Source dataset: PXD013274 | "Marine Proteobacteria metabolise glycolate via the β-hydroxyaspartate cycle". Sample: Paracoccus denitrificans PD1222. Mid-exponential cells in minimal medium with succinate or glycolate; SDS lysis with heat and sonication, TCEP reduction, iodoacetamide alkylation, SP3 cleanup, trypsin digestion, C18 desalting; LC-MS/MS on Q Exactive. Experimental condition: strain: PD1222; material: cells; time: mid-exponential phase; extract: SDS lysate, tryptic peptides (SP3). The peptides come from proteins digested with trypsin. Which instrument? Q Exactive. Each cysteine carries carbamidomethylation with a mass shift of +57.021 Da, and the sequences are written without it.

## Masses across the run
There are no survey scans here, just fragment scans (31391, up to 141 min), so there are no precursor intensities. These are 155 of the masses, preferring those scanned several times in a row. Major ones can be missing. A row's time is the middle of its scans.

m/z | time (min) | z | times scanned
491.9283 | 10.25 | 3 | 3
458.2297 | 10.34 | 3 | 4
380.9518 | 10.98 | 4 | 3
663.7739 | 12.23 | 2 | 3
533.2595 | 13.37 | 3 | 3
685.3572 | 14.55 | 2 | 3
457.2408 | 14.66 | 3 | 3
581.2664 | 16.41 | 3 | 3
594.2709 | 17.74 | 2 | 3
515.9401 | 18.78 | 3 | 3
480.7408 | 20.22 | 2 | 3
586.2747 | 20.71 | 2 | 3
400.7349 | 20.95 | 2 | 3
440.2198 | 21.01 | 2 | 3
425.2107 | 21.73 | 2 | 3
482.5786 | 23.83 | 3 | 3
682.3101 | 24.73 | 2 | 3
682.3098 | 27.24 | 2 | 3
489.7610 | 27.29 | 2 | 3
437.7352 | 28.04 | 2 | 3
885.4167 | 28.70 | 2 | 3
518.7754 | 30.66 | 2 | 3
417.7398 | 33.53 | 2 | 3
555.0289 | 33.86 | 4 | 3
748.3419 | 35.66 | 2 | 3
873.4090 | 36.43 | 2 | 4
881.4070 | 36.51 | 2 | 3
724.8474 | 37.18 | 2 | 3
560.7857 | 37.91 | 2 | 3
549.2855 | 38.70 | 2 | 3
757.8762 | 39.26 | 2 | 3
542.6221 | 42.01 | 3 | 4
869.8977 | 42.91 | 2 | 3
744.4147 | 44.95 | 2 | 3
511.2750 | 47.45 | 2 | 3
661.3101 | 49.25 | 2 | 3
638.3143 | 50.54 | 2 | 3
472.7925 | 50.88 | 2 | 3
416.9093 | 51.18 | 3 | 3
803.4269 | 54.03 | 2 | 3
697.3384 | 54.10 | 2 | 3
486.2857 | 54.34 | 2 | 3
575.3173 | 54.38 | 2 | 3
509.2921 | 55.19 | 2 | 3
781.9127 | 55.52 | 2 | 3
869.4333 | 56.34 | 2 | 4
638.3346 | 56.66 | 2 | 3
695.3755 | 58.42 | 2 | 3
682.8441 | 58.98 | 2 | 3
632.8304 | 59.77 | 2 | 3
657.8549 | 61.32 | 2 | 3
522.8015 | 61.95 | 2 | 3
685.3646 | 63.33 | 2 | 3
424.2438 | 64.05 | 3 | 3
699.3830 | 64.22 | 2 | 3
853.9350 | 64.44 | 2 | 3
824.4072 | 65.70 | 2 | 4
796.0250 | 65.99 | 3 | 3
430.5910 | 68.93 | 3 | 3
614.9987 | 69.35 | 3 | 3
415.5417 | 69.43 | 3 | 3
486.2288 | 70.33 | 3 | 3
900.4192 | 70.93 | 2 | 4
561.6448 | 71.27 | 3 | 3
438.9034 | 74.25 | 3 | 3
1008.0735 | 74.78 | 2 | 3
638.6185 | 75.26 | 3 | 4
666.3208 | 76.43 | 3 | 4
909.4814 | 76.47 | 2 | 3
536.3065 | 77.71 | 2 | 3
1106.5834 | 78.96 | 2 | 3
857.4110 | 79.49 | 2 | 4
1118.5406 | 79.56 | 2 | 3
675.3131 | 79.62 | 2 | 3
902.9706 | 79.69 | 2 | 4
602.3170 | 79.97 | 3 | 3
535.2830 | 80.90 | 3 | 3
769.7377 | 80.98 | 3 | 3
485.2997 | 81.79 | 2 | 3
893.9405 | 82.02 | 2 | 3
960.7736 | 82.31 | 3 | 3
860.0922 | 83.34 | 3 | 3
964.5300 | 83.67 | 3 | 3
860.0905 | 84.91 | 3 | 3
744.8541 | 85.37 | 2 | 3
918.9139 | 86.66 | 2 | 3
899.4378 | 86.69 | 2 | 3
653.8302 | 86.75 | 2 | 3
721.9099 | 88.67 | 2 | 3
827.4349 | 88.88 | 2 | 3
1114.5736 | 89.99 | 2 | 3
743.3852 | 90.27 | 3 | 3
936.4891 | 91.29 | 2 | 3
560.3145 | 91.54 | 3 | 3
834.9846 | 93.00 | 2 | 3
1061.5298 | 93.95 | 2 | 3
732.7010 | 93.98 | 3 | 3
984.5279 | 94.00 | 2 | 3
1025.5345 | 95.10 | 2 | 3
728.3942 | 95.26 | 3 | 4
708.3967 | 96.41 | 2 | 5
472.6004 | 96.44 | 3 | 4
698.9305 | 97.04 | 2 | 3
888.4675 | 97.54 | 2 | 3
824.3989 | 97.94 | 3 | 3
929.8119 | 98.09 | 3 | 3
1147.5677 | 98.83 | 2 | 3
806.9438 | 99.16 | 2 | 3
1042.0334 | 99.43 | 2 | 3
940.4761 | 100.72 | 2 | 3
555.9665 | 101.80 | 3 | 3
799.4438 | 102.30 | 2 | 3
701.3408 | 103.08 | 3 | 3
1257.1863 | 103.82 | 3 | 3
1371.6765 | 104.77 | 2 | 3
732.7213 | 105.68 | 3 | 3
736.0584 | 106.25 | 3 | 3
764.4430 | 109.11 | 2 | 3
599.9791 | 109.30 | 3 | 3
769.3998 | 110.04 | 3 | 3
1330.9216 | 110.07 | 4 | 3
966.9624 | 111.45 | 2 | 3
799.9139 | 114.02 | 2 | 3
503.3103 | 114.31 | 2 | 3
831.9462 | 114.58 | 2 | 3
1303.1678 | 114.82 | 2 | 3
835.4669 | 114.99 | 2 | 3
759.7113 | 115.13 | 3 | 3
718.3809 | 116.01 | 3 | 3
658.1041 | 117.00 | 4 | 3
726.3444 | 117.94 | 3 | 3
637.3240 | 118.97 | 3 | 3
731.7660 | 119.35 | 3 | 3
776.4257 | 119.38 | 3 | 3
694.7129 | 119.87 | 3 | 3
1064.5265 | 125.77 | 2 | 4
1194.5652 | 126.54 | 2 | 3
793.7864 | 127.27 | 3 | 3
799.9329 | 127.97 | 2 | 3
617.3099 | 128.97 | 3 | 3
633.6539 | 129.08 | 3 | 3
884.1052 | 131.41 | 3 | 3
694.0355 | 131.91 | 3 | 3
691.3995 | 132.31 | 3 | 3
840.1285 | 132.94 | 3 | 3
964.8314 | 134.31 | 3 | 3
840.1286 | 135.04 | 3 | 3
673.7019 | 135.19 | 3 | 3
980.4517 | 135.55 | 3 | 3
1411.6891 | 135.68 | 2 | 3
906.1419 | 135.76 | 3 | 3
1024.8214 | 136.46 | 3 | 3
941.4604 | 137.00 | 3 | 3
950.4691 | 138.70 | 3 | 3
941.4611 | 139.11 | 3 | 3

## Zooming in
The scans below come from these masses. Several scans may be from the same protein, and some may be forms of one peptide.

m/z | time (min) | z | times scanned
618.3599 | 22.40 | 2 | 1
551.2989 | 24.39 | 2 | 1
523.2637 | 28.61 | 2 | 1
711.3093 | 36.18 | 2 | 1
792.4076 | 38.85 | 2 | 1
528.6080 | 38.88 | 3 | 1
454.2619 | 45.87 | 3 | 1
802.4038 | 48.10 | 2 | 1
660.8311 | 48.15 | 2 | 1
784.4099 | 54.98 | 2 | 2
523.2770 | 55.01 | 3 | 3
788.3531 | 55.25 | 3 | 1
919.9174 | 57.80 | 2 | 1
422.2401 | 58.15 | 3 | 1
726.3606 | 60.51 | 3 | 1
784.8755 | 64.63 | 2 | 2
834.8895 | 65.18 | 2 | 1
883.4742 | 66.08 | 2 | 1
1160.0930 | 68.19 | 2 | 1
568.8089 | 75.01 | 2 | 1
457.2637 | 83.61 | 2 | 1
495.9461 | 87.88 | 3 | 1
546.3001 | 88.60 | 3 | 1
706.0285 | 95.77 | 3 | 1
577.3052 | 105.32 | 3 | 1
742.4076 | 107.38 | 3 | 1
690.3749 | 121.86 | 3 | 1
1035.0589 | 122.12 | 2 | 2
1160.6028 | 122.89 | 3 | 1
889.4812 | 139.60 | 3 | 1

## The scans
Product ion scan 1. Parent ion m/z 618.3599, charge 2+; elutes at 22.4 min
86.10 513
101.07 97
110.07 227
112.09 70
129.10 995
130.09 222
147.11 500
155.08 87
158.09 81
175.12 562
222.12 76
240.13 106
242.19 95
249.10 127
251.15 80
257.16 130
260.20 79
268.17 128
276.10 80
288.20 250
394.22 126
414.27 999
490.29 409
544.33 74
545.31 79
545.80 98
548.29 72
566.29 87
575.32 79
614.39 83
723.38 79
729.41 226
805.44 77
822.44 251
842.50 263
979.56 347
Sequence: KQHIDTVPGLK
Confidence in the match: 99%
Could also be: none
What each peak is: y4 at 414.27, y1-H2O at 129.10, imm(L/I) at 86.10, y1 at 147.11, y9(2+) at 490.29, y9 at 979.56, y8 at 842.50, b7 at 822.44, imm(H) at 110.07, y7 at 729.41, y1-NH3 at 130.09, b2 at 257.16, PGL internal at 268.17, b3 at 394.22, b2-NH3 at 240.13, y10-NH3(2+) at 545.80, imm(Q) at 101.07, y2-H2O at 242.19, PG internal at 155.08, y6 at 614.39, HI internal at 251.15, y2 at 260.20, b10(2+) at 545.31, b6 at 723.38

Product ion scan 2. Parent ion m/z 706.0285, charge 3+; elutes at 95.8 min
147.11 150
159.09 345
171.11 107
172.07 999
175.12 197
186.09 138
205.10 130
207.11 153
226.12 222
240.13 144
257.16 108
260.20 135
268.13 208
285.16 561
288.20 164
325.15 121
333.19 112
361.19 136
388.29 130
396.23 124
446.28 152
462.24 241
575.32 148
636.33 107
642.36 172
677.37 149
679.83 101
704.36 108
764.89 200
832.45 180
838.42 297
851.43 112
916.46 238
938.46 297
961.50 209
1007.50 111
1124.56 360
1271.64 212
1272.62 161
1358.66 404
Sequence: NGIGVFGLSFYENNTDKLK
Confidence in the match: 99%
Could also be: none
What each peak is: b2 at 172.07, b3 at 285.16, y11 at 1358.66, y9 at 1124.56, y14(2+) at 838.42, y16(2+) at 916.46, y10 at 1271.64, y8 at 961.50, b3-NH3 at 268.13, y13(2+) at 764.89, y7 at 832.45, y1 at 147.11, GVFG internal at 361.19, y2 at 260.20, y3 at 388.29, FG internal at 205.10, b4-NH3 at 325.15, a3 at 257.16, GI internal at 171.11, y11(2+) at 679.83

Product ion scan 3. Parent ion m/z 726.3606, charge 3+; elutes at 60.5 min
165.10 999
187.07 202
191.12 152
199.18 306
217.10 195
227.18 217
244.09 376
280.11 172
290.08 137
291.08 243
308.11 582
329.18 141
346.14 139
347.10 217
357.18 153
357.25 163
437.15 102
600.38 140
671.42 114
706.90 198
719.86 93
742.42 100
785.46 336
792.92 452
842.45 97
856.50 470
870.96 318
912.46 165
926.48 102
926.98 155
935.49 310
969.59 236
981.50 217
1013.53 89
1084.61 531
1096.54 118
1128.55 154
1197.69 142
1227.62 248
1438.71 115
Sequence: FCEGVGDNTIDIANASRPIK
Confidence in the match: 99%
Could also be: none
What each peak is: b2 at 308.11, y10 at 1084.61, y8 at 856.50, y15(2+) at 792.92, y7 at 785.46, y17(2+) at 870.96, y18(2+) at 935.49, y9 at 969.59, CEG internal at 347.10, EG internal at 187.07, y13(2+) at 706.90, a2 at 280.11, y3 at 357.25, y18-NH3(2+) at 926.98, y11 at 1197.69, NTI internal at 329.18, y5 at 600.38, CE internal at 290.08, y6 at 671.42, y18-H2O(2+) at 926.48, b3 at 437.15, y16(2+) at 842.45

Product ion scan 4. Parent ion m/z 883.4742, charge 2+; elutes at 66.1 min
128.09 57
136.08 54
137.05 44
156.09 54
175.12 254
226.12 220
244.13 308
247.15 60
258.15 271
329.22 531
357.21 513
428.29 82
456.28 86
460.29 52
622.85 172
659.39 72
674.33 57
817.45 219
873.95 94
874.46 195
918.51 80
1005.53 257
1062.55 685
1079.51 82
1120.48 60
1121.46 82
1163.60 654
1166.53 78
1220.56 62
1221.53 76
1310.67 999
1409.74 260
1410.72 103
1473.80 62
Sequence: VSGLVFTGSTGTAQTIAR
Confidence in the match: 99%
Could also be: none
What each peak is: y13 at 1310.67, y11 at 1062.55, y12 at 1163.60, a4 at 329.22, b4 at 357.21, b3 at 244.13, SGL internal at 258.15, y14 at 1409.74, y10 at 1005.53, y1 at 175.12, b3-H2O at 226.12, y8 at 817.45, b5 at 456.28, a5 at 428.29, y9 at 918.51, y6 at 659.39, VF internal at 247.15, y4 at 460.29

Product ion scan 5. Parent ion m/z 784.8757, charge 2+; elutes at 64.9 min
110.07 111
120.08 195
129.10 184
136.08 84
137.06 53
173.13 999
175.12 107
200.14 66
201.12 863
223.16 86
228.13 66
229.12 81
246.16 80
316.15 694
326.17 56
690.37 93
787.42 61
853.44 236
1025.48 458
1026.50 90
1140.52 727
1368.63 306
Sequence: SIDIDGDYTETLAR
Confidence in the match: 99%
Could also be: none
What each peak is: a2 at 173.13, b2 at 201.12, y10 at 1140.52, b3 at 316.15, y9 at 1025.48, y12 at 1368.63, y7 at 853.44, y1 at 175.12, y6 at 690.37, imm(Y) at 136.08, ID internal at 229.12, y2 at 246.16

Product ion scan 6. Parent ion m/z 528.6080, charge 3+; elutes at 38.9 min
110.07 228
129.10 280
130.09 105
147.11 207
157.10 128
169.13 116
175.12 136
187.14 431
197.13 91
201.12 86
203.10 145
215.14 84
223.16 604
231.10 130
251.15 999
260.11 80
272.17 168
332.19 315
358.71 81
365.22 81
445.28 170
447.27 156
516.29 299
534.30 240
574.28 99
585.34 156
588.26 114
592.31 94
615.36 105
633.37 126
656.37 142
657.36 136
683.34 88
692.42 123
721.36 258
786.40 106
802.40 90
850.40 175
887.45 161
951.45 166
Sequence: HIPVSVTEEM(+15.99)IGQK
Confidence in the match: 99%
Could also be: none
What each peak is: b2 at 251.15, a2 at 223.16, y3 at 332.19, b5-H2O at 516.29, y1-H2O at 129.10, y6 at 721.36, b5 at 534.30, imm(H) at 110.07, y1 at 147.11, y7 at 850.40, y4 at 445.28, y8 at 951.45, y8-CH4SO at 887.45, b4 at 447.27, TE-CO internal at 203.10, y6-CH4SO at 657.36, TE internal at 231.10, b6 at 633.37, PV-CO internal at 169.13, y7-CH4SO at 786.40, y1-NH3 at 130.09, b6-H2O at 615.36, y5 at 592.31, PV internal at 197.13, VT internal at 201.12, b7-H2O(2+) at 358.71

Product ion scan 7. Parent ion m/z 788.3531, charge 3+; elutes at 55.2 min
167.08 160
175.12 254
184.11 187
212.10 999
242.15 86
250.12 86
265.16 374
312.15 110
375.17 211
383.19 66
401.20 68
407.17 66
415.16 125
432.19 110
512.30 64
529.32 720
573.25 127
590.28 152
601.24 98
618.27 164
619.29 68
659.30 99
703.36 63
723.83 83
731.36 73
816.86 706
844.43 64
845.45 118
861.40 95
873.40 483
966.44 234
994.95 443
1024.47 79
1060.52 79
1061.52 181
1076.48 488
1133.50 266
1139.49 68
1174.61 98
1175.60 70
Sequence: PNYGWIGEETGEEAGEDPTRR
Confidence in the match: 90%
Could also be: none
What each peak is: b2 at 212.10, y4 at 529.32, y15(2+) at 816.86, y19(2+) at 1076.48, y16(2+) at 873.40, y18(2+) at 994.95, y4(2+) at 265.16, y20(2+) at 1133.50, y1 at 175.12, y17(2+) at 966.44, b3 at 375.17, a2 at 184.11, b5 at 618.27, a5 at 590.28, b4-NH3 at 415.16, b4 at 432.19, y12(2+) at 659.30, b5-NH3 at 601.24, y13(2+) at 723.83, b6 at 731.36, YGW internal at 407.17, y4-NH3 at 512.30, a6 at 703.36

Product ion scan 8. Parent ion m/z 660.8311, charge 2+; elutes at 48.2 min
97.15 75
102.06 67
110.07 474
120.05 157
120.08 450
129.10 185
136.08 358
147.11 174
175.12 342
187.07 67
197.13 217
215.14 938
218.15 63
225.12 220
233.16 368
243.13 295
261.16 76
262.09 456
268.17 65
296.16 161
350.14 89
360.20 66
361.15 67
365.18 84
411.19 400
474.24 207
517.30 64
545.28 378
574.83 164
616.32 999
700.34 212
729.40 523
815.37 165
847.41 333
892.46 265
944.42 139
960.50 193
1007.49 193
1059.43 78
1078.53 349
Sequence: EIADYIAANANR
Confidence in the match: 99%
Could also be: none
What each peak is: y6 at 616.32, a2 at 215.14, y7 at 729.40, b4-H2O at 411.19, y5 at 545.28, imm(Y) at 136.08, y10 at 1078.53, y1 at 175.12, b8 at 847.41, b2 at 243.13, y8 at 892.46, b2-H2O at 225.12, y4 at 474.24, y9 at 1007.49, b3-H2O at 296.16, ADY internal at 350.14, AD internal at 187.07, a1 at 102.06, y3 at 360.20

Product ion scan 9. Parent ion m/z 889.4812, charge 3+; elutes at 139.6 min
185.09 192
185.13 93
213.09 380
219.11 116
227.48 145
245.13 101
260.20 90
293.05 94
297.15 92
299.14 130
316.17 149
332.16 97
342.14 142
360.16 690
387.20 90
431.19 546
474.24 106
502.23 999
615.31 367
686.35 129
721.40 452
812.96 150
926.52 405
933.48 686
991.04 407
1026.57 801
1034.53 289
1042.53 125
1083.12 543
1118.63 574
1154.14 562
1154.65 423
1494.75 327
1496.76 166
Sequence: DPFAALAEARPPLGLITPDALFGASR
Confidence in the match: 90%
Could also be: none
What each peak is: b5 at 502.23, y20(2+) at 1026.57, b3 at 360.16, y9 at 933.48, y22(2+) at 1118.63, y23(2+) at 1154.14, b4 at 431.19, y21(2+) at 1083.12, y7 at 721.40, y19(2+) at 991.04, y18(2+) at 926.52, b2 at 213.09, b6 at 615.31, y10 at 1034.53, a2 at 185.09, y16(2+) at 812.96, y3-NH3 at 316.17, b3-H2O at 342.14, b7 at 686.35, b10 at 1042.53, FA internal at 219.11, a5 at 474.24, y2-NH3 at 245.13, a3 at 332.16, AL internal at 185.13, PFAA internal at 387.20

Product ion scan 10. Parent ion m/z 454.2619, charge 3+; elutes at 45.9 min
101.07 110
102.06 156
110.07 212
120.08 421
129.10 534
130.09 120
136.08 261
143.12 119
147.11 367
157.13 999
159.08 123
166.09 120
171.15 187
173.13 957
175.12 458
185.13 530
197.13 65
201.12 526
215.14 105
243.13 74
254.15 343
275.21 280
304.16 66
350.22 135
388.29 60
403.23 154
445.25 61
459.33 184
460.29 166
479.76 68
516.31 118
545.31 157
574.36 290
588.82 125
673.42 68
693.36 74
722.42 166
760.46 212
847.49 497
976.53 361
Sequence: IASLESSVDAIKK
Confidence in the match: 99%
Could also be: none
What each peak is: a2 at 157.13, SL-CO internal at 173.13, y1-H2O at 129.10, b2 at 185.13, SL internal at 201.12, y8 at 847.49, y1 at 147.11, y9 at 976.53, b3-H2O at 254.15, y5 at 574.36, y2 at 275.21, y7 at 760.46, y4 at 459.33, y10(2+) at 545.31, imm(E) at 102.06, y11(2+) at 588.82, AS internal at 159.08, y1-NH3 at 130.09, LE-CO internal at 215.14, LE internal at 243.13, y9-H2O(2+) at 479.76, y6 at 673.42, y3 at 388.29

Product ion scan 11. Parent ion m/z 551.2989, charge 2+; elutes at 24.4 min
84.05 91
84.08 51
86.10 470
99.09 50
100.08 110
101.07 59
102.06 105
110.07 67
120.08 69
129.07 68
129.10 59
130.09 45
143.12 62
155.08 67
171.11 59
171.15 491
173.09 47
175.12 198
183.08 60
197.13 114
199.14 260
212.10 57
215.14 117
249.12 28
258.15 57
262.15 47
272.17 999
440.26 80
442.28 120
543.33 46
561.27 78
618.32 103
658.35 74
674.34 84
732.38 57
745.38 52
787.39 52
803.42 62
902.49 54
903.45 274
Sequence: VVGTALSSDPR
Confidence in the match: 99%
Could also be: none
What each peak is: y2 at 272.17, a2 at 171.15, imm(L/I) at 86.10, y9 at 903.45, b2 at 199.14, y1 at 175.12, y6 at 674.34, y5 at 561.27, TA-H2O internal at 155.08, VGT internal at 258.15, y7 at 745.38, TA internal at 173.09

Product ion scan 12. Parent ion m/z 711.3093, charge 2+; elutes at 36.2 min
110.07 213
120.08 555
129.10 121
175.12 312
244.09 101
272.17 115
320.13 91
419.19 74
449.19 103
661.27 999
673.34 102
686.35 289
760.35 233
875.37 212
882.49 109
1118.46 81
Sequence: VGFDQDVPDNCR
Confidence in the match: 99%
Could also be: none
What each peak is: y5 at 661.27, imm(F) at 120.08, y1 at 175.12, y6 at 760.35, y7 at 875.37, a2 at 129.10, y3 at 449.19, DQ internal at 244.09, GFD internal at 320.13, y9 at 1118.46

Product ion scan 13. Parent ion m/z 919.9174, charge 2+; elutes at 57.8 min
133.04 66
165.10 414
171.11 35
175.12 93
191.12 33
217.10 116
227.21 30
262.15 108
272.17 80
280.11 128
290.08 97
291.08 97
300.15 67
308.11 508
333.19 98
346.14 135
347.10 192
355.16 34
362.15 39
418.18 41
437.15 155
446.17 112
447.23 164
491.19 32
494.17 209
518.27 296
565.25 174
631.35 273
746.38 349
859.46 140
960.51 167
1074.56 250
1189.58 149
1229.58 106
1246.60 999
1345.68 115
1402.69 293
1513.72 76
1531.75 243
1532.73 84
Relative to scan 3, this peptide measures about 338.24 Da lighter. The peaks in common include that scan's b2 and b3. Moved by the same mass: scan 3's y5 to 262.15 (y2 here), y6 to 333.19 (y3 here), y7 to 447.23 (y4 here), y8 to 518.27 (y5 here), y9 to 631.35 (y6 here).
Sequence: FCEGVGDNTIDIANASR
Confidence in the match: 99%
Could also be: none
What each peak is: y12 at 1246.60, b2 at 308.11, y7 at 746.38, y5 at 518.27, y14 at 1402.69, y6 at 631.35, y10 at 1074.56, y15 at 1531.75, b4 at 494.17, CEG internal at 347.10, y9 at 960.51, y4 at 447.23, b3 at 437.15, y11 at 1189.58, y8 at 859.46, a2 at 280.11, y13 at 1345.68, CEGV internal at 446.17, y2 at 262.15, y12-NH3 at 1229.58, y3 at 333.19, CE internal at 290.08, y1 at 175.12, y15-H2O at 1513.72, DIA internal at 300.15, imm(C(cam)) at 133.04

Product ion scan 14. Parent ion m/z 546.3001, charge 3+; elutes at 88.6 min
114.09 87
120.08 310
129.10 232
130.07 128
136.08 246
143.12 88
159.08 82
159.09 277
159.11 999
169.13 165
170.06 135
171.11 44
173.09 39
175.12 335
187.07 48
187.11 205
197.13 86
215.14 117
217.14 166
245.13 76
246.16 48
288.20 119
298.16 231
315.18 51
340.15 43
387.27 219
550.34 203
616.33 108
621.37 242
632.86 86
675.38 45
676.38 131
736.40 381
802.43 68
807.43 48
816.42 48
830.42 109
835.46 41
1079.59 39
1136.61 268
Sequence: SVWKGPFVDAYVLR
Confidence in the match: 99%
Could also be: none
What each peak is: a2 at 159.11, y6 at 736.40, y1 at 175.12, imm(F) at 120.08, imm(W) at 159.09, y10 at 1136.61, imm(Y) at 136.08, y5 at 621.37, y3 at 387.27, b2 at 187.11, y4 at 550.34, y2 at 288.20, y11(2+) at 632.86, DA-CO internal at 159.08, PF internal at 245.13, b7 at 802.43, WK internal at 315.18, DA internal at 187.07, y7 at 835.46, y9 at 1079.59

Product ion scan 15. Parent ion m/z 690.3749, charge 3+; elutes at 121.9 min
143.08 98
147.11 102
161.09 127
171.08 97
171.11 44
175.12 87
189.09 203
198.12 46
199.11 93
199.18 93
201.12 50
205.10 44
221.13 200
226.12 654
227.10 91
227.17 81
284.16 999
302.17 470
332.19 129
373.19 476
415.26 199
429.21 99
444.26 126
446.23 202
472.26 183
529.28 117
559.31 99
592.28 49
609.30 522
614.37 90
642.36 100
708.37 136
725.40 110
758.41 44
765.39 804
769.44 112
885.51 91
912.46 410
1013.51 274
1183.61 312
Sequence: STILPQFVGLTFGVYNGQK
Confidence in the match: 99%
Could also be: none
What each peak is: b3-H2O at 284.16, y7 at 765.39, PQ internal at 226.12, y5 at 609.30, PQF internal at 373.19, b3 at 302.17, y8 at 912.46, y11 at 1183.61, y9 at 1013.51, b2 at 189.09, y4 at 446.23, b4 at 415.26, PQFV internal at 472.26, y6 at 708.37, y3 at 332.19, a2 at 161.09, PQFVG internal at 529.28, y1 at 147.11, PQFVGL internal at 642.36, y4-NH3 at 429.21, b2-H2O at 171.08, IL-CO internal at 199.18, IL internal at 227.17, y5-NH3 at 592.28, PQ-CO internal at 198.12, FG internal at 205.10, GL internal at 171.11

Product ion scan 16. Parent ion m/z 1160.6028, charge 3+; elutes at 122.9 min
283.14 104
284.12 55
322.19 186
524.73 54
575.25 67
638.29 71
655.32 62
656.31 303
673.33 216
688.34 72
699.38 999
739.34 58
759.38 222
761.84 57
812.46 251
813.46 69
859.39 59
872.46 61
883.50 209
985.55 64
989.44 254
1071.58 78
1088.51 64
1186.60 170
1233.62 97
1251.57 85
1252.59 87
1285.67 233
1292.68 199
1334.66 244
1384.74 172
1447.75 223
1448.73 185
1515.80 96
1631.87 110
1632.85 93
Sequence: TMAANLAPGTPLIAETGGLNAMVVDSTALPEQAVR
Confidence in the match: 90%
Could also be: none
What each peak is: y6 at 699.38, b7-NH3 at 656.31, y7 at 812.46, y12 at 1285.67, b7 at 673.33, y8 at 883.50, y13 at 1384.74, y11 at 1186.60, y14 at 1515.80, y10 at 1071.58, b7-H2O at 655.32

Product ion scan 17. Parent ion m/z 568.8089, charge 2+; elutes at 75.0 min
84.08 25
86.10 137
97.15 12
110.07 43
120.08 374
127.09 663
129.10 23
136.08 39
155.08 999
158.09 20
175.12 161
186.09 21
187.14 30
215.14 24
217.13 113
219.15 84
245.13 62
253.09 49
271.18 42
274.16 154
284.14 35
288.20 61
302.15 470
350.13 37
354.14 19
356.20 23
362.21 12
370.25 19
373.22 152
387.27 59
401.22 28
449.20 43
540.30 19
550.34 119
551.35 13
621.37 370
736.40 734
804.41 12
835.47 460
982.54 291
Compared with scan 14, the neutral mass is about 500.28 Da lighter. Recurring here: scan 14's y1, y2, y3, y4, y5, y6 and y7. Shifted by that mass: that scan's b7 to 302.15 (b3 here).
Sequence: GPFVDAYVLR
Confidence in the match: 99%
Could also be: none
What each peak is: b2 at 155.08, y6 at 736.40, a2 at 127.09, b3 at 302.15, y7 at 835.47, imm(F) at 120.08, y5 at 621.37, y8 at 982.54, y1 at 175.12, a3 at 274.16, a4 at 373.22, imm(L/I) at 86.10, y4 at 550.34, PF-CO internal at 217.13, PF internal at 245.13, y2 at 288.20, y3 at 387.27, VDAY internal at 449.20, y2-NH3 at 271.18, imm(Y) at 136.08, DAY internal at 350.13, b3-H2O at 284.14, b4 at 401.22, y1-NH3 at 158.09, y3-NH3 at 370.25, y9(2+) at 540.30

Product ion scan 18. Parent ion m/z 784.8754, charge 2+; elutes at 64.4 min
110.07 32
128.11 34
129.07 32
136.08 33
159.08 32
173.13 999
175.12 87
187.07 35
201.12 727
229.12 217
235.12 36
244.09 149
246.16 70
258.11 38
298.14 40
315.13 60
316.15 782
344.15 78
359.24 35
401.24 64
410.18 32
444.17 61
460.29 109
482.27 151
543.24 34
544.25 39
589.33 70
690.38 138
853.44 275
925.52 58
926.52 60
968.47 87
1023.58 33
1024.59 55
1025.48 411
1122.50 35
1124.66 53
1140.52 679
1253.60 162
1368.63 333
The same precursor as scan 5. Shared peaks include that scan's b3, y1, y2, y6, y7, y9, y10 and y12.
Sequence: SIDIDGDYTETLAR
Confidence in the match: 99%
Could also be: none
What each peak is: a2 at 173.13, b3 at 316.15, b2 at 201.12, y10 at 1140.52, y9 at 1025.48, y12 at 1368.63, y7 at 853.44, ID internal at 229.12, y11 at 1253.60, y6 at 690.38, y4 at 460.29, y1 at 175.12, y8 at 968.47, DID internal at 344.15, y2 at 246.16, y5 at 589.33, b3-H2O at 298.14, y10-H2O at 1122.50, y3 at 359.24, imm(Y) at 136.08
Apparently also in the isolation window: DAGAEVVDITLPHTK/2 at m/z 783.41, with b2 at 187.07, b3 at 244.09, b4 at 315.13, b5 at 444.17, y4 at 482.27, b6 at 543.24, y9 at 1023.58

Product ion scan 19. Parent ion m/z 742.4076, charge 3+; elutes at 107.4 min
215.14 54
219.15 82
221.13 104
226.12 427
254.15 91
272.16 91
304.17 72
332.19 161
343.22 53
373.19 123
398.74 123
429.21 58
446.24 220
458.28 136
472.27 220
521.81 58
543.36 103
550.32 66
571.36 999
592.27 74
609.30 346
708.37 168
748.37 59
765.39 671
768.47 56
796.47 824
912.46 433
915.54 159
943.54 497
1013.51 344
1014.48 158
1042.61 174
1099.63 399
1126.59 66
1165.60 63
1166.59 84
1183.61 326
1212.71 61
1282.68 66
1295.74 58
Against scan 15, the neutral mass is about 156.10 Da heavier. Shared peaks include scan 15's y3, y4, y5, y6, y7, y8, y9 and y11. Shifted by that mass: scan 15's b3 to 458.28 (b4 here), b4 to 571.36 (b5 here).
Sequence: RSTILPQFVGLTFGVYNGQK
Confidence in the match: 99%
Could also be: none
What each peak is: b5 at 571.36, b7 at 796.47, y7 at 765.39, b8 at 943.54, y8 at 912.46, PQ internal at 226.12, b10 at 1099.63, y5 at 609.30, y9 at 1013.51, y11 at 1183.61, y4 at 446.24, b8(2+) at 472.27, b9 at 1042.61, y6 at 708.37, y3 at 332.19, a8 at 915.54, b4 at 458.28, PQF internal at 373.19, b7(2+) at 398.74, b4-NH3(2+) at 221.13, a5 at 543.36, GLT-H2O internal at 254.15, GLT internal at 272.16, y11-NH3 at 1166.59, y5-NH3 at 592.27, FVG internal at 304.17, b10(2+) at 550.32, y10 at 1126.59, y12 at 1282.68, y11-H2O at 1165.60, b11 at 1212.71, y7-NH3 at 748.37, b12-H2O at 1295.74, y4-NH3 at 429.21, b9(2+) at 521.81, a7 at 768.47, TI internal at 215.14

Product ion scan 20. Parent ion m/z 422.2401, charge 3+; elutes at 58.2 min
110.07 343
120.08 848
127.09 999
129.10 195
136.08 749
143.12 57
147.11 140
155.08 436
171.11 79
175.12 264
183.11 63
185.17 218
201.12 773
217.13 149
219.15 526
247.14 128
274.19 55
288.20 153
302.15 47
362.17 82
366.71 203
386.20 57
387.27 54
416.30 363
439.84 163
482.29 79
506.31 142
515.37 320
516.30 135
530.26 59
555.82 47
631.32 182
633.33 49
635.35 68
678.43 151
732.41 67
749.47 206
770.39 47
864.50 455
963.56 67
Against scan 17, this peptide measures about 128.10 Da heavier. Shared peaks include scan 17's b2 and b3. Shifted by that mass: that scan's y2 to 416.30 (y3 here), y3 to 515.37 (y4 here), y4 to 678.43 (y5 here), y5 to 749.47 (y6 here), y6 to 864.50 (y7 here).
Sequence: GPFVDAYVLRK
Confidence in the match: 99%
Could also be: none
What each peak is: a2 at 127.09, imm(F) at 120.08, imm(Y) at 136.08, FV-CO internal at 219.15, y7 at 864.50, b2 at 155.08, y3 at 416.30, y4 at 515.37, y6 at 749.47, y1-H2O at 129.10, y5 at 678.43, y1 at 147.11, FV internal at 247.14, FVD internal at 362.17, y8(2+) at 482.29, y8 at 963.56, PFVDA internal at 530.26, b3 at 302.15, y9(2+) at 555.82

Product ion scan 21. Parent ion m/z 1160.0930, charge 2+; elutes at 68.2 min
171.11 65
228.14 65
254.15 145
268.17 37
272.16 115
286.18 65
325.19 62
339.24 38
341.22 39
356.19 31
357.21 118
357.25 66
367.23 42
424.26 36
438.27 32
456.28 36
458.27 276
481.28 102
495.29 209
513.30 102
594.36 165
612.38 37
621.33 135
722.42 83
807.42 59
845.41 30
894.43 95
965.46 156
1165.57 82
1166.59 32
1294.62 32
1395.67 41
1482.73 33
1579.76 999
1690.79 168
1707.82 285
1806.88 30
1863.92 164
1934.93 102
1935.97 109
Sequence: VATIAGVQPSTESIASGEYPVSR
Confidence in the match: 99%
Could also be: none
What each peak is: y15 at 1579.76, y16 at 1707.82, y4 at 458.27, b6-H2O at 495.29, y16-NH3 at 1690.79, b7-H2O at 594.36, y18 at 1863.92, y9 at 965.46, b3-H2O at 254.15, y5 at 621.33, ATIA internal at 357.21, b3 at 272.16, b6 at 513.30, y19 at 1934.93, y8 at 894.43, b8-H2O at 722.42, y11 at 1165.57, VQ internal at 228.14, ATI internal at 286.18, b2 at 171.11, VQP internal at 325.19, b4-H2O at 367.23, y13 at 1395.67, IAGV internal at 341.22, b7 at 612.38, ATI-H2O internal at 268.17, b5 at 456.28, y14 at 1482.73, y12 at 1294.62, b5-H2O at 438.27, AGVQ internal at 356.19, y17 at 1806.88, y16-H2O(2+) at 845.41

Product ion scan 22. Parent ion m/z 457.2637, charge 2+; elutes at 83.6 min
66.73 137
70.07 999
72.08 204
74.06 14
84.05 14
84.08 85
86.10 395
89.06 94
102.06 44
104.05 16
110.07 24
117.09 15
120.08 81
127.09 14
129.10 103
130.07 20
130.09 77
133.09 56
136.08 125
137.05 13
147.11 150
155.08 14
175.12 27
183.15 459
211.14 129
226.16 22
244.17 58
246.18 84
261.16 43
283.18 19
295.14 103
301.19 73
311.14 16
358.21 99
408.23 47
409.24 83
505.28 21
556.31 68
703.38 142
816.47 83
Sequence: PLFFYVK
Confidence in the match: 99%
Could also be: none
What each peak is: imm(P) at 70.07, a2 at 183.15, imm(L/I) at 86.10, imm(V) at 72.08, y1 at 147.11, y5 at 703.38, b2 at 211.14, imm(Y) at 136.08, y1-H2O at 129.10, FF internal at 295.14, b3 at 358.21, imm(K-NH3) at 84.08, y2 at 246.18, y3 at 409.24, y6 at 816.47, imm(F) at 120.08, y1-NH3 at 130.09, y4 at 556.31, LFF internal at 408.23, LF internal at 261.16, b4 at 505.28, FY internal at 311.14

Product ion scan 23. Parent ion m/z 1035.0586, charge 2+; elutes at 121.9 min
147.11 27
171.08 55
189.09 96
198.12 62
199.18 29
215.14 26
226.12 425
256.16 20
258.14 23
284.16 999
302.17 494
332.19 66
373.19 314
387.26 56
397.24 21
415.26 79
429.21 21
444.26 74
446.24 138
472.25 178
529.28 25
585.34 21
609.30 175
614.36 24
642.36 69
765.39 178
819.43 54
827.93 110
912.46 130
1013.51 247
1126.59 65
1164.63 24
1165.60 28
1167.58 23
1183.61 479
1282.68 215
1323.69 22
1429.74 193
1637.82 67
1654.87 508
Same neutral mass as scan 15, at another charge and at about the same time. Recurring here: scan 15's y1, y3, y4, y5, y7, y8, y9 and y11.
Sequence: STILPQFVGLTFGVYNGQK
Confidence in the match: 99%
Could also be: none
What each peak is: b3-H2O at 284.16, y15 at 1654.87, b3 at 302.17, y11 at 1183.61, PQ internal at 226.12, PQF internal at 373.19, y9 at 1013.51, y12 at 1282.68, y13 at 1429.74, y7 at 765.39, PQFV internal at 472.25, y5 at 609.30, y4 at 446.24, y8 at 912.46, y15(2+) at 827.93, b2 at 189.09, b4 at 415.26, PQFVGL internal at 642.36, y15-NH3 at 1637.82, y3 at 332.19, y10 at 1126.59, PQ-CO internal at 198.12, a4 at 387.26, b2-H2O at 171.08, y15-NH3(2+) at 819.43, y11-H2O at 1165.60, y1 at 147.11, TI internal at 215.14, PQFVG internal at 529.28, y2-NH3 at 258.14, b4-H2O at 397.24, y4-NH3 at 429.21

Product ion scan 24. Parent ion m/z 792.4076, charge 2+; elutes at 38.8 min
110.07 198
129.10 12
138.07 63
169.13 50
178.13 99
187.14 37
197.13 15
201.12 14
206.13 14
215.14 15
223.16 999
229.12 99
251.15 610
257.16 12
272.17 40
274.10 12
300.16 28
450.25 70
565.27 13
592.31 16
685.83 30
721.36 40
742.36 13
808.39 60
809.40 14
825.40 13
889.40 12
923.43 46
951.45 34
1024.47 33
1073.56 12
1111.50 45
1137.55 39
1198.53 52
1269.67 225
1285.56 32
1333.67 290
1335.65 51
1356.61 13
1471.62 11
The same neutral mass as scan 6, at another charge and at about the same time. The peaks in common include scan 6's b2, y5, y6 and y8.
Sequence: HIPVSVTEEM(+15.99)IGQK
Confidence in the match: 90%
Could also be: none
What each peak is: a2 at 223.16, b2 at 251.15, y12 at 1333.67, y12-CH4SO at 1269.67, imm(H) at 110.07, PV-CO internal at 169.13, y6 at 721.36, y10 at 1137.55, y8 at 951.45, y5 at 592.31, PV internal at 197.13, VT internal at 201.12, y2-H2O at 257.16, y1-H2O at 129.10

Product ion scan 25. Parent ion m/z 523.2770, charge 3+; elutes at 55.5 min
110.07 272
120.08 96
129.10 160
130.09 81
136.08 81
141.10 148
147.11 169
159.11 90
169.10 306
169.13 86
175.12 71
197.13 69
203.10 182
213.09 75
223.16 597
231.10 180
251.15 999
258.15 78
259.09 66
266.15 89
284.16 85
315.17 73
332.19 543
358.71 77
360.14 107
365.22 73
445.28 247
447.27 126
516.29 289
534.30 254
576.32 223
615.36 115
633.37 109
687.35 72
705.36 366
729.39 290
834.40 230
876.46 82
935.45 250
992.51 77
Compared with scan 24, this peptide measures about 15.99 Da lighter. Shared peaks include scan 24's b2. Shifted by that mass: that scan's y5 to 576.32, y6 to 705.36, y8 to 935.45.
Sequence: HIPVSVTEEMIGQK
Confidence in the match: 99%
Could also be: none
What each peak is: b2 at 251.15, a2 at 223.16, y3 at 332.19, y6 at 705.36, b5-H2O at 516.29, imm(H) at 110.07, b5 at 534.30, y8 at 935.45, y4 at 445.28, y7 at 834.40, y5 at 576.32, TE-CO internal at 203.10, TE internal at 231.10, y1 at 147.11, y1-H2O at 129.10, b4 at 447.27, b6-H2O at 615.36, b6 at 633.37, TEE internal at 360.14, PVS-H2O internal at 266.15, PV-CO internal at 169.13, PVS internal at 284.16, y1-NH3 at 130.09, y2-NH3 at 258.15, b7-H2O(2+) at 358.71, b9 at 992.51, TE-H2O internal at 213.09, y3-NH3 at 315.17, y6-H2O at 687.35, PV internal at 197.13, EE internal at 259.09

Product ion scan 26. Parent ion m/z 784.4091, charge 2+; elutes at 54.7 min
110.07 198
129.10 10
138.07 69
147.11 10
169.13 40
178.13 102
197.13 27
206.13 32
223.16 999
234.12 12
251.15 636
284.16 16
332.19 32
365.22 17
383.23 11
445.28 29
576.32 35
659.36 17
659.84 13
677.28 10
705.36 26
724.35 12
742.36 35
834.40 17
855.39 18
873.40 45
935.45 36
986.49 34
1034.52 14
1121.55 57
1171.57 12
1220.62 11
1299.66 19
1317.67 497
Same neutral mass as scan 25, in a different charge state. The peaks in common include that scan's b2, y1, y3, y4, y5, y6, y7 and y8.
Sequence: HIPVSVTEEMIGQK
Confidence in the match: 99%
Could also be: none
What each peak is: a2 at 223.16, b2 at 251.15, y12 at 1317.67, imm(H) at 110.07, y10 at 1121.55, PV-CO internal at 169.13, y8 at 935.45, y5 at 576.32, y3 at 332.19, y4 at 445.28, PV internal at 197.13, y6 at 705.36, y12-H2O at 1299.66, y7 at 834.40, PVS internal at 284.16, y9 at 1034.52, y11 at 1220.62, PVSV internal at 383.23, y1-H2O at 129.10, y1 at 147.11

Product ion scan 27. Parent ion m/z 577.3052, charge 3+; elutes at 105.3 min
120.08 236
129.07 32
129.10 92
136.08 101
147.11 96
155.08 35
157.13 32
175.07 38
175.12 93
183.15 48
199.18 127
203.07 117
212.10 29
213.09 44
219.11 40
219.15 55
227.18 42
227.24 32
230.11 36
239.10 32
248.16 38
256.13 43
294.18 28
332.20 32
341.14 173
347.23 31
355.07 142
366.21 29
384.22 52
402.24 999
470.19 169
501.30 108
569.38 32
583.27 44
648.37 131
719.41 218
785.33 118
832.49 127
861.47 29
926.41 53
Sequence: SDLPDQEILAFVPGTK
Confidence in the match: 99%
Could also be: none
What each peak is: y4 at 402.24, imm(F) at 120.08, y7 at 719.41, PDQ internal at 341.14, PDQE internal at 470.19, y6 at 648.37, IL-CO internal at 199.18, y8 at 832.49, b7 at 785.33, b2 at 203.07, y5 at 501.30, y1 at 147.11, y1-H2O at 129.10, y4-H2O at 384.22, PDQEI internal at 583.27, PD internal at 213.09, PGT internal at 256.13, IL internal at 227.18, AF internal at 219.11, a2 at 175.07, y2 at 248.16, PG internal at 155.08, LAF internal at 332.20

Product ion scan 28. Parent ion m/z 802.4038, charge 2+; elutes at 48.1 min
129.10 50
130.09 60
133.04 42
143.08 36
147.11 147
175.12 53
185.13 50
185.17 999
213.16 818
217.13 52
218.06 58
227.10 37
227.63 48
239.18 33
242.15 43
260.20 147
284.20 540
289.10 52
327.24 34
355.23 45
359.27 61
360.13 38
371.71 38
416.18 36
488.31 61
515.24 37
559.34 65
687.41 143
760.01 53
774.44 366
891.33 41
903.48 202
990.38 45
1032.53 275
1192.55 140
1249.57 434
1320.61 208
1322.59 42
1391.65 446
Sequence: VIAAGCEESGAAEVLK
Confidence in the match: 99%
Could also be: none
What each peak is: a2 at 185.17, b2 at 213.16, b3 at 284.20, y14 at 1391.65, y12 at 1249.57, y8 at 774.44, y10 at 1032.53, y13 at 1320.61, y9 at 903.48, y2 at 260.20, y1 at 147.11, y7 at 687.41, y11 at 1192.55, y5 at 559.34, y4 at 488.31, y3 at 359.27, y1-NH3 at 130.09, GC internal at 218.06, AGC internal at 289.10, y1-H2O at 129.10, IA internal at 185.13, b4 at 355.23, imm(C(cam)) at 133.04, AAGC internal at 360.13, AA internal at 143.08, a4 at 327.24

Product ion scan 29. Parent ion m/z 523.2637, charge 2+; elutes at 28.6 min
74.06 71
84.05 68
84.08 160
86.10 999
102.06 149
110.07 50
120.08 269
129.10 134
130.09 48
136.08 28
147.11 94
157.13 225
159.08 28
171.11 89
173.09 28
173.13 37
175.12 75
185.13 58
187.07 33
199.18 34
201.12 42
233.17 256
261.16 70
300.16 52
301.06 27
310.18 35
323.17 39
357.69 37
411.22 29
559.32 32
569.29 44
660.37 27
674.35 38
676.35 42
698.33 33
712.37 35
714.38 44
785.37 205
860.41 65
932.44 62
Sequence: IFSESATYK
Confidence in the match: 99%
Could also be: none
What each peak is: imm(L/I) at 86.10, imm(F) at 120.08, a2 at 233.17, y7 at 785.37, imm(K-NH3) at 84.08, imm(E) at 102.06, y1-H2O at 129.10, y1 at 147.11, imm(T) at 74.06, b2 at 261.16, imm(E-H2O) at 84.05, y8 at 932.44, y1-NH3 at 130.09, y5 at 569.29, y2 at 310.18, y6 at 698.33, y3 at 411.22, SA internal at 159.08, AT internal at 173.09, imm(Y) at 136.08

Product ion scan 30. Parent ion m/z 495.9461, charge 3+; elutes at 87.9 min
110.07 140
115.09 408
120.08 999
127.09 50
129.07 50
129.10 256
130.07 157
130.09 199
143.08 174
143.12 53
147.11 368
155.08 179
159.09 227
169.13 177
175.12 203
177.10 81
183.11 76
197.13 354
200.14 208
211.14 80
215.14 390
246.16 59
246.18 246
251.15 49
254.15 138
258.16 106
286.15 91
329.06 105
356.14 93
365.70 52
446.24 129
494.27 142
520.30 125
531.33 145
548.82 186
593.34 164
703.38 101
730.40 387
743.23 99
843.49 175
Sequence: EIFGPVLHVATFR
Confidence in the match: 99%
Could also be: none
What each peak is: imm(F) at 120.08, a2 at 215.14, y6 at 730.40, y1 at 175.12, y10(2+) at 548.82, y5 at 593.34, y4 at 494.27, imm(H) at 110.07, GPV internal at 254.15, y9(2+) at 520.30, y6(2+) at 365.70

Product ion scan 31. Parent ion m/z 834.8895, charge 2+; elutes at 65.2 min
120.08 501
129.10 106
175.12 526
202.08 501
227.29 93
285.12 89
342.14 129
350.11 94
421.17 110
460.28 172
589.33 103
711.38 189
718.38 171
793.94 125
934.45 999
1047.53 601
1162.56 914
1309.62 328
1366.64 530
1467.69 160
Sequence: NSTGFDLTDEETLAR
Confidence in the match: 99%
Could also be: none
What each peak is: y8 at 934.45, y10 at 1162.56, y9 at 1047.53, y12 at 1366.64, y1 at 175.12, imm(F) at 120.08, b2 at 202.08, y11 at 1309.62, y4 at 460.28, y6 at 718.38, y13 at 1467.69, b4-H2O at 342.14, y5 at 589.33, b3-H2O at 285.12

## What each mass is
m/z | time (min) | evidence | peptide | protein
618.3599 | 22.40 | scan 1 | KQHIDTVPGLK | Phosphate ABC transporter substrate-binding protein, PhoT family (A1BA50)
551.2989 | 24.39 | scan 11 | VVGTALSSDPR | Bifunctional protein PutA (A1B0L0)
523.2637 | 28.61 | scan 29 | IFSESATYK | Adenylyl/Guanylyl and SMODS C-terminal sensor domain-containing protein (A1AY85)
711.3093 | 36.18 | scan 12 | VGFDQDVPDNCR | Adenylyl/Guanylyl and SMODS C-terminal sensor domain-containing protein (A1AY85)
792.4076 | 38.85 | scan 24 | HIPVSVTEEM(+15.99)IGQK | rpsS
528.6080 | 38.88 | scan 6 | HIPVSVTEEM(+15.99)IGQK | rpsS
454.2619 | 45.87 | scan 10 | IASLESSVDAIKK | Adenylyl/Guanylyl and SMODS C-terminal sensor domain-containing protein (A1AY85)
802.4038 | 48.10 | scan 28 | VIAAGCEESGAAEVLK | Phosphate ABC transporter substrate-binding protein, PhoT family (A1BA50)
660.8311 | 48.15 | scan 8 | EIADYIAANANR | Bifunctional protein PutA (A1B0L0)
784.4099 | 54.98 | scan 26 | HIPVSVTEEMIGQK | rpsS
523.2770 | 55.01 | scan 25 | HIPVSVTEEMIGQK | rpsS
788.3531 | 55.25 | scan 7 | PNYGWIGEETGEEAGEDPTRR | -
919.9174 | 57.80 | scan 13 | FCEGVGDNTIDIANASR | Phosphate ABC transporter substrate-binding protein, PhoT family (A1BA50)
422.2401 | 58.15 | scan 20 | GPFVDAYVLRK | rpsS
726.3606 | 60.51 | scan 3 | FCEGVGDNTIDIANASRPIK | Phosphate ABC transporter substrate-binding protein, PhoT family (A1BA50)
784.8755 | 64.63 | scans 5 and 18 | SIDIDGDYTETLAR | Phosphate ABC transporter substrate-binding protein, PhoT family (A1BA50)
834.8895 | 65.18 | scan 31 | NSTGFDLTDEETLAR | Bifunctional protein PutA (A1B0L0)
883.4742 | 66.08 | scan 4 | VSGLVFTGSTGTAQTIAR | Bifunctional protein PutA (A1B0L0)
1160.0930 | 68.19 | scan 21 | VATIAGVQPSTESIASGEYPVSR | Phosphate ABC transporter substrate-binding protein, PhoT family (A1BA50)
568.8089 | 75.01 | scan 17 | GPFVDAYVLR | rpsS
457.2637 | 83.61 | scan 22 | PLFFYVK | Phosphate ABC transporter substrate-binding protein, PhoT family (A1BA50)
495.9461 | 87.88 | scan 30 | EIFGPVLHVATFR | Bifunctional protein PutA (A1B0L0)
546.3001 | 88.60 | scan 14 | SVWKGPFVDAYVLR | rpsS
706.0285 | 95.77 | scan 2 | NGIGVFGLSFYENNTDKLK | Phosphate ABC transporter substrate-binding protein, PhoT family (A1BA50)
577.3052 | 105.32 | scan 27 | SDLPDQEILAFVPGTK | Phosphate ABC transporter substrate-binding protein, PhoT family (A1BA50)
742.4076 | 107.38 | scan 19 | RSTILPQFVGLTFGVYNGQK | rpsS
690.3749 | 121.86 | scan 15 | STILPQFVGLTFGVYNGQK | rpsS
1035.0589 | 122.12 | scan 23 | STILPQFVGLTFGVYNGQK | rpsS
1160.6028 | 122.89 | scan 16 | TMAANLAPGTPLIAETGGLNAMVVDSTALPEQAVR | Bifunctional protein PutA (A1B0L0)
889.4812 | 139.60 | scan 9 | DPFAALAEARPPLGLITPDALFGASR | Bifunctional protein PutA (A1B0L0)

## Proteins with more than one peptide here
- Scans 1, 2, 3, 5, 13, 18, 21, 22, 27 and 28: 9 peptides of Phosphate ABC transporter substrate-binding protein, PhoT family (Pden_4330, A1BA50). These scans cover residues 69-88, 158-173, 184-199, 220-233 and 239-298 of its 342 residues.
- Scans 4, 8, 9, 11, 16, 30 and 31: 7 peptides of Bifunctional protein PutA (Pden_0943, A1B0L0). These scans cover residues 488-513, 515-529, 720-783, 847-858 and 888-900 of its 1139 residues.
- Scans 6, 14, 15, 17, 19, 20, 23, 24, 25 and 26: 6 peptides of Small ribosomal subunit protein uS19 (rpsS, A1B031). These scans cover residues 4-18 and 37-70 of its 92 residues.
- Scans 10, 12 and 29: 3 peptides of Adenylyl/Guanylyl and SMODS C-terminal sensor domain-containing protein (Pden_0112, A1AY85). These scans cover residues 22-34, 94-102 and 400-411 of its 478 residues.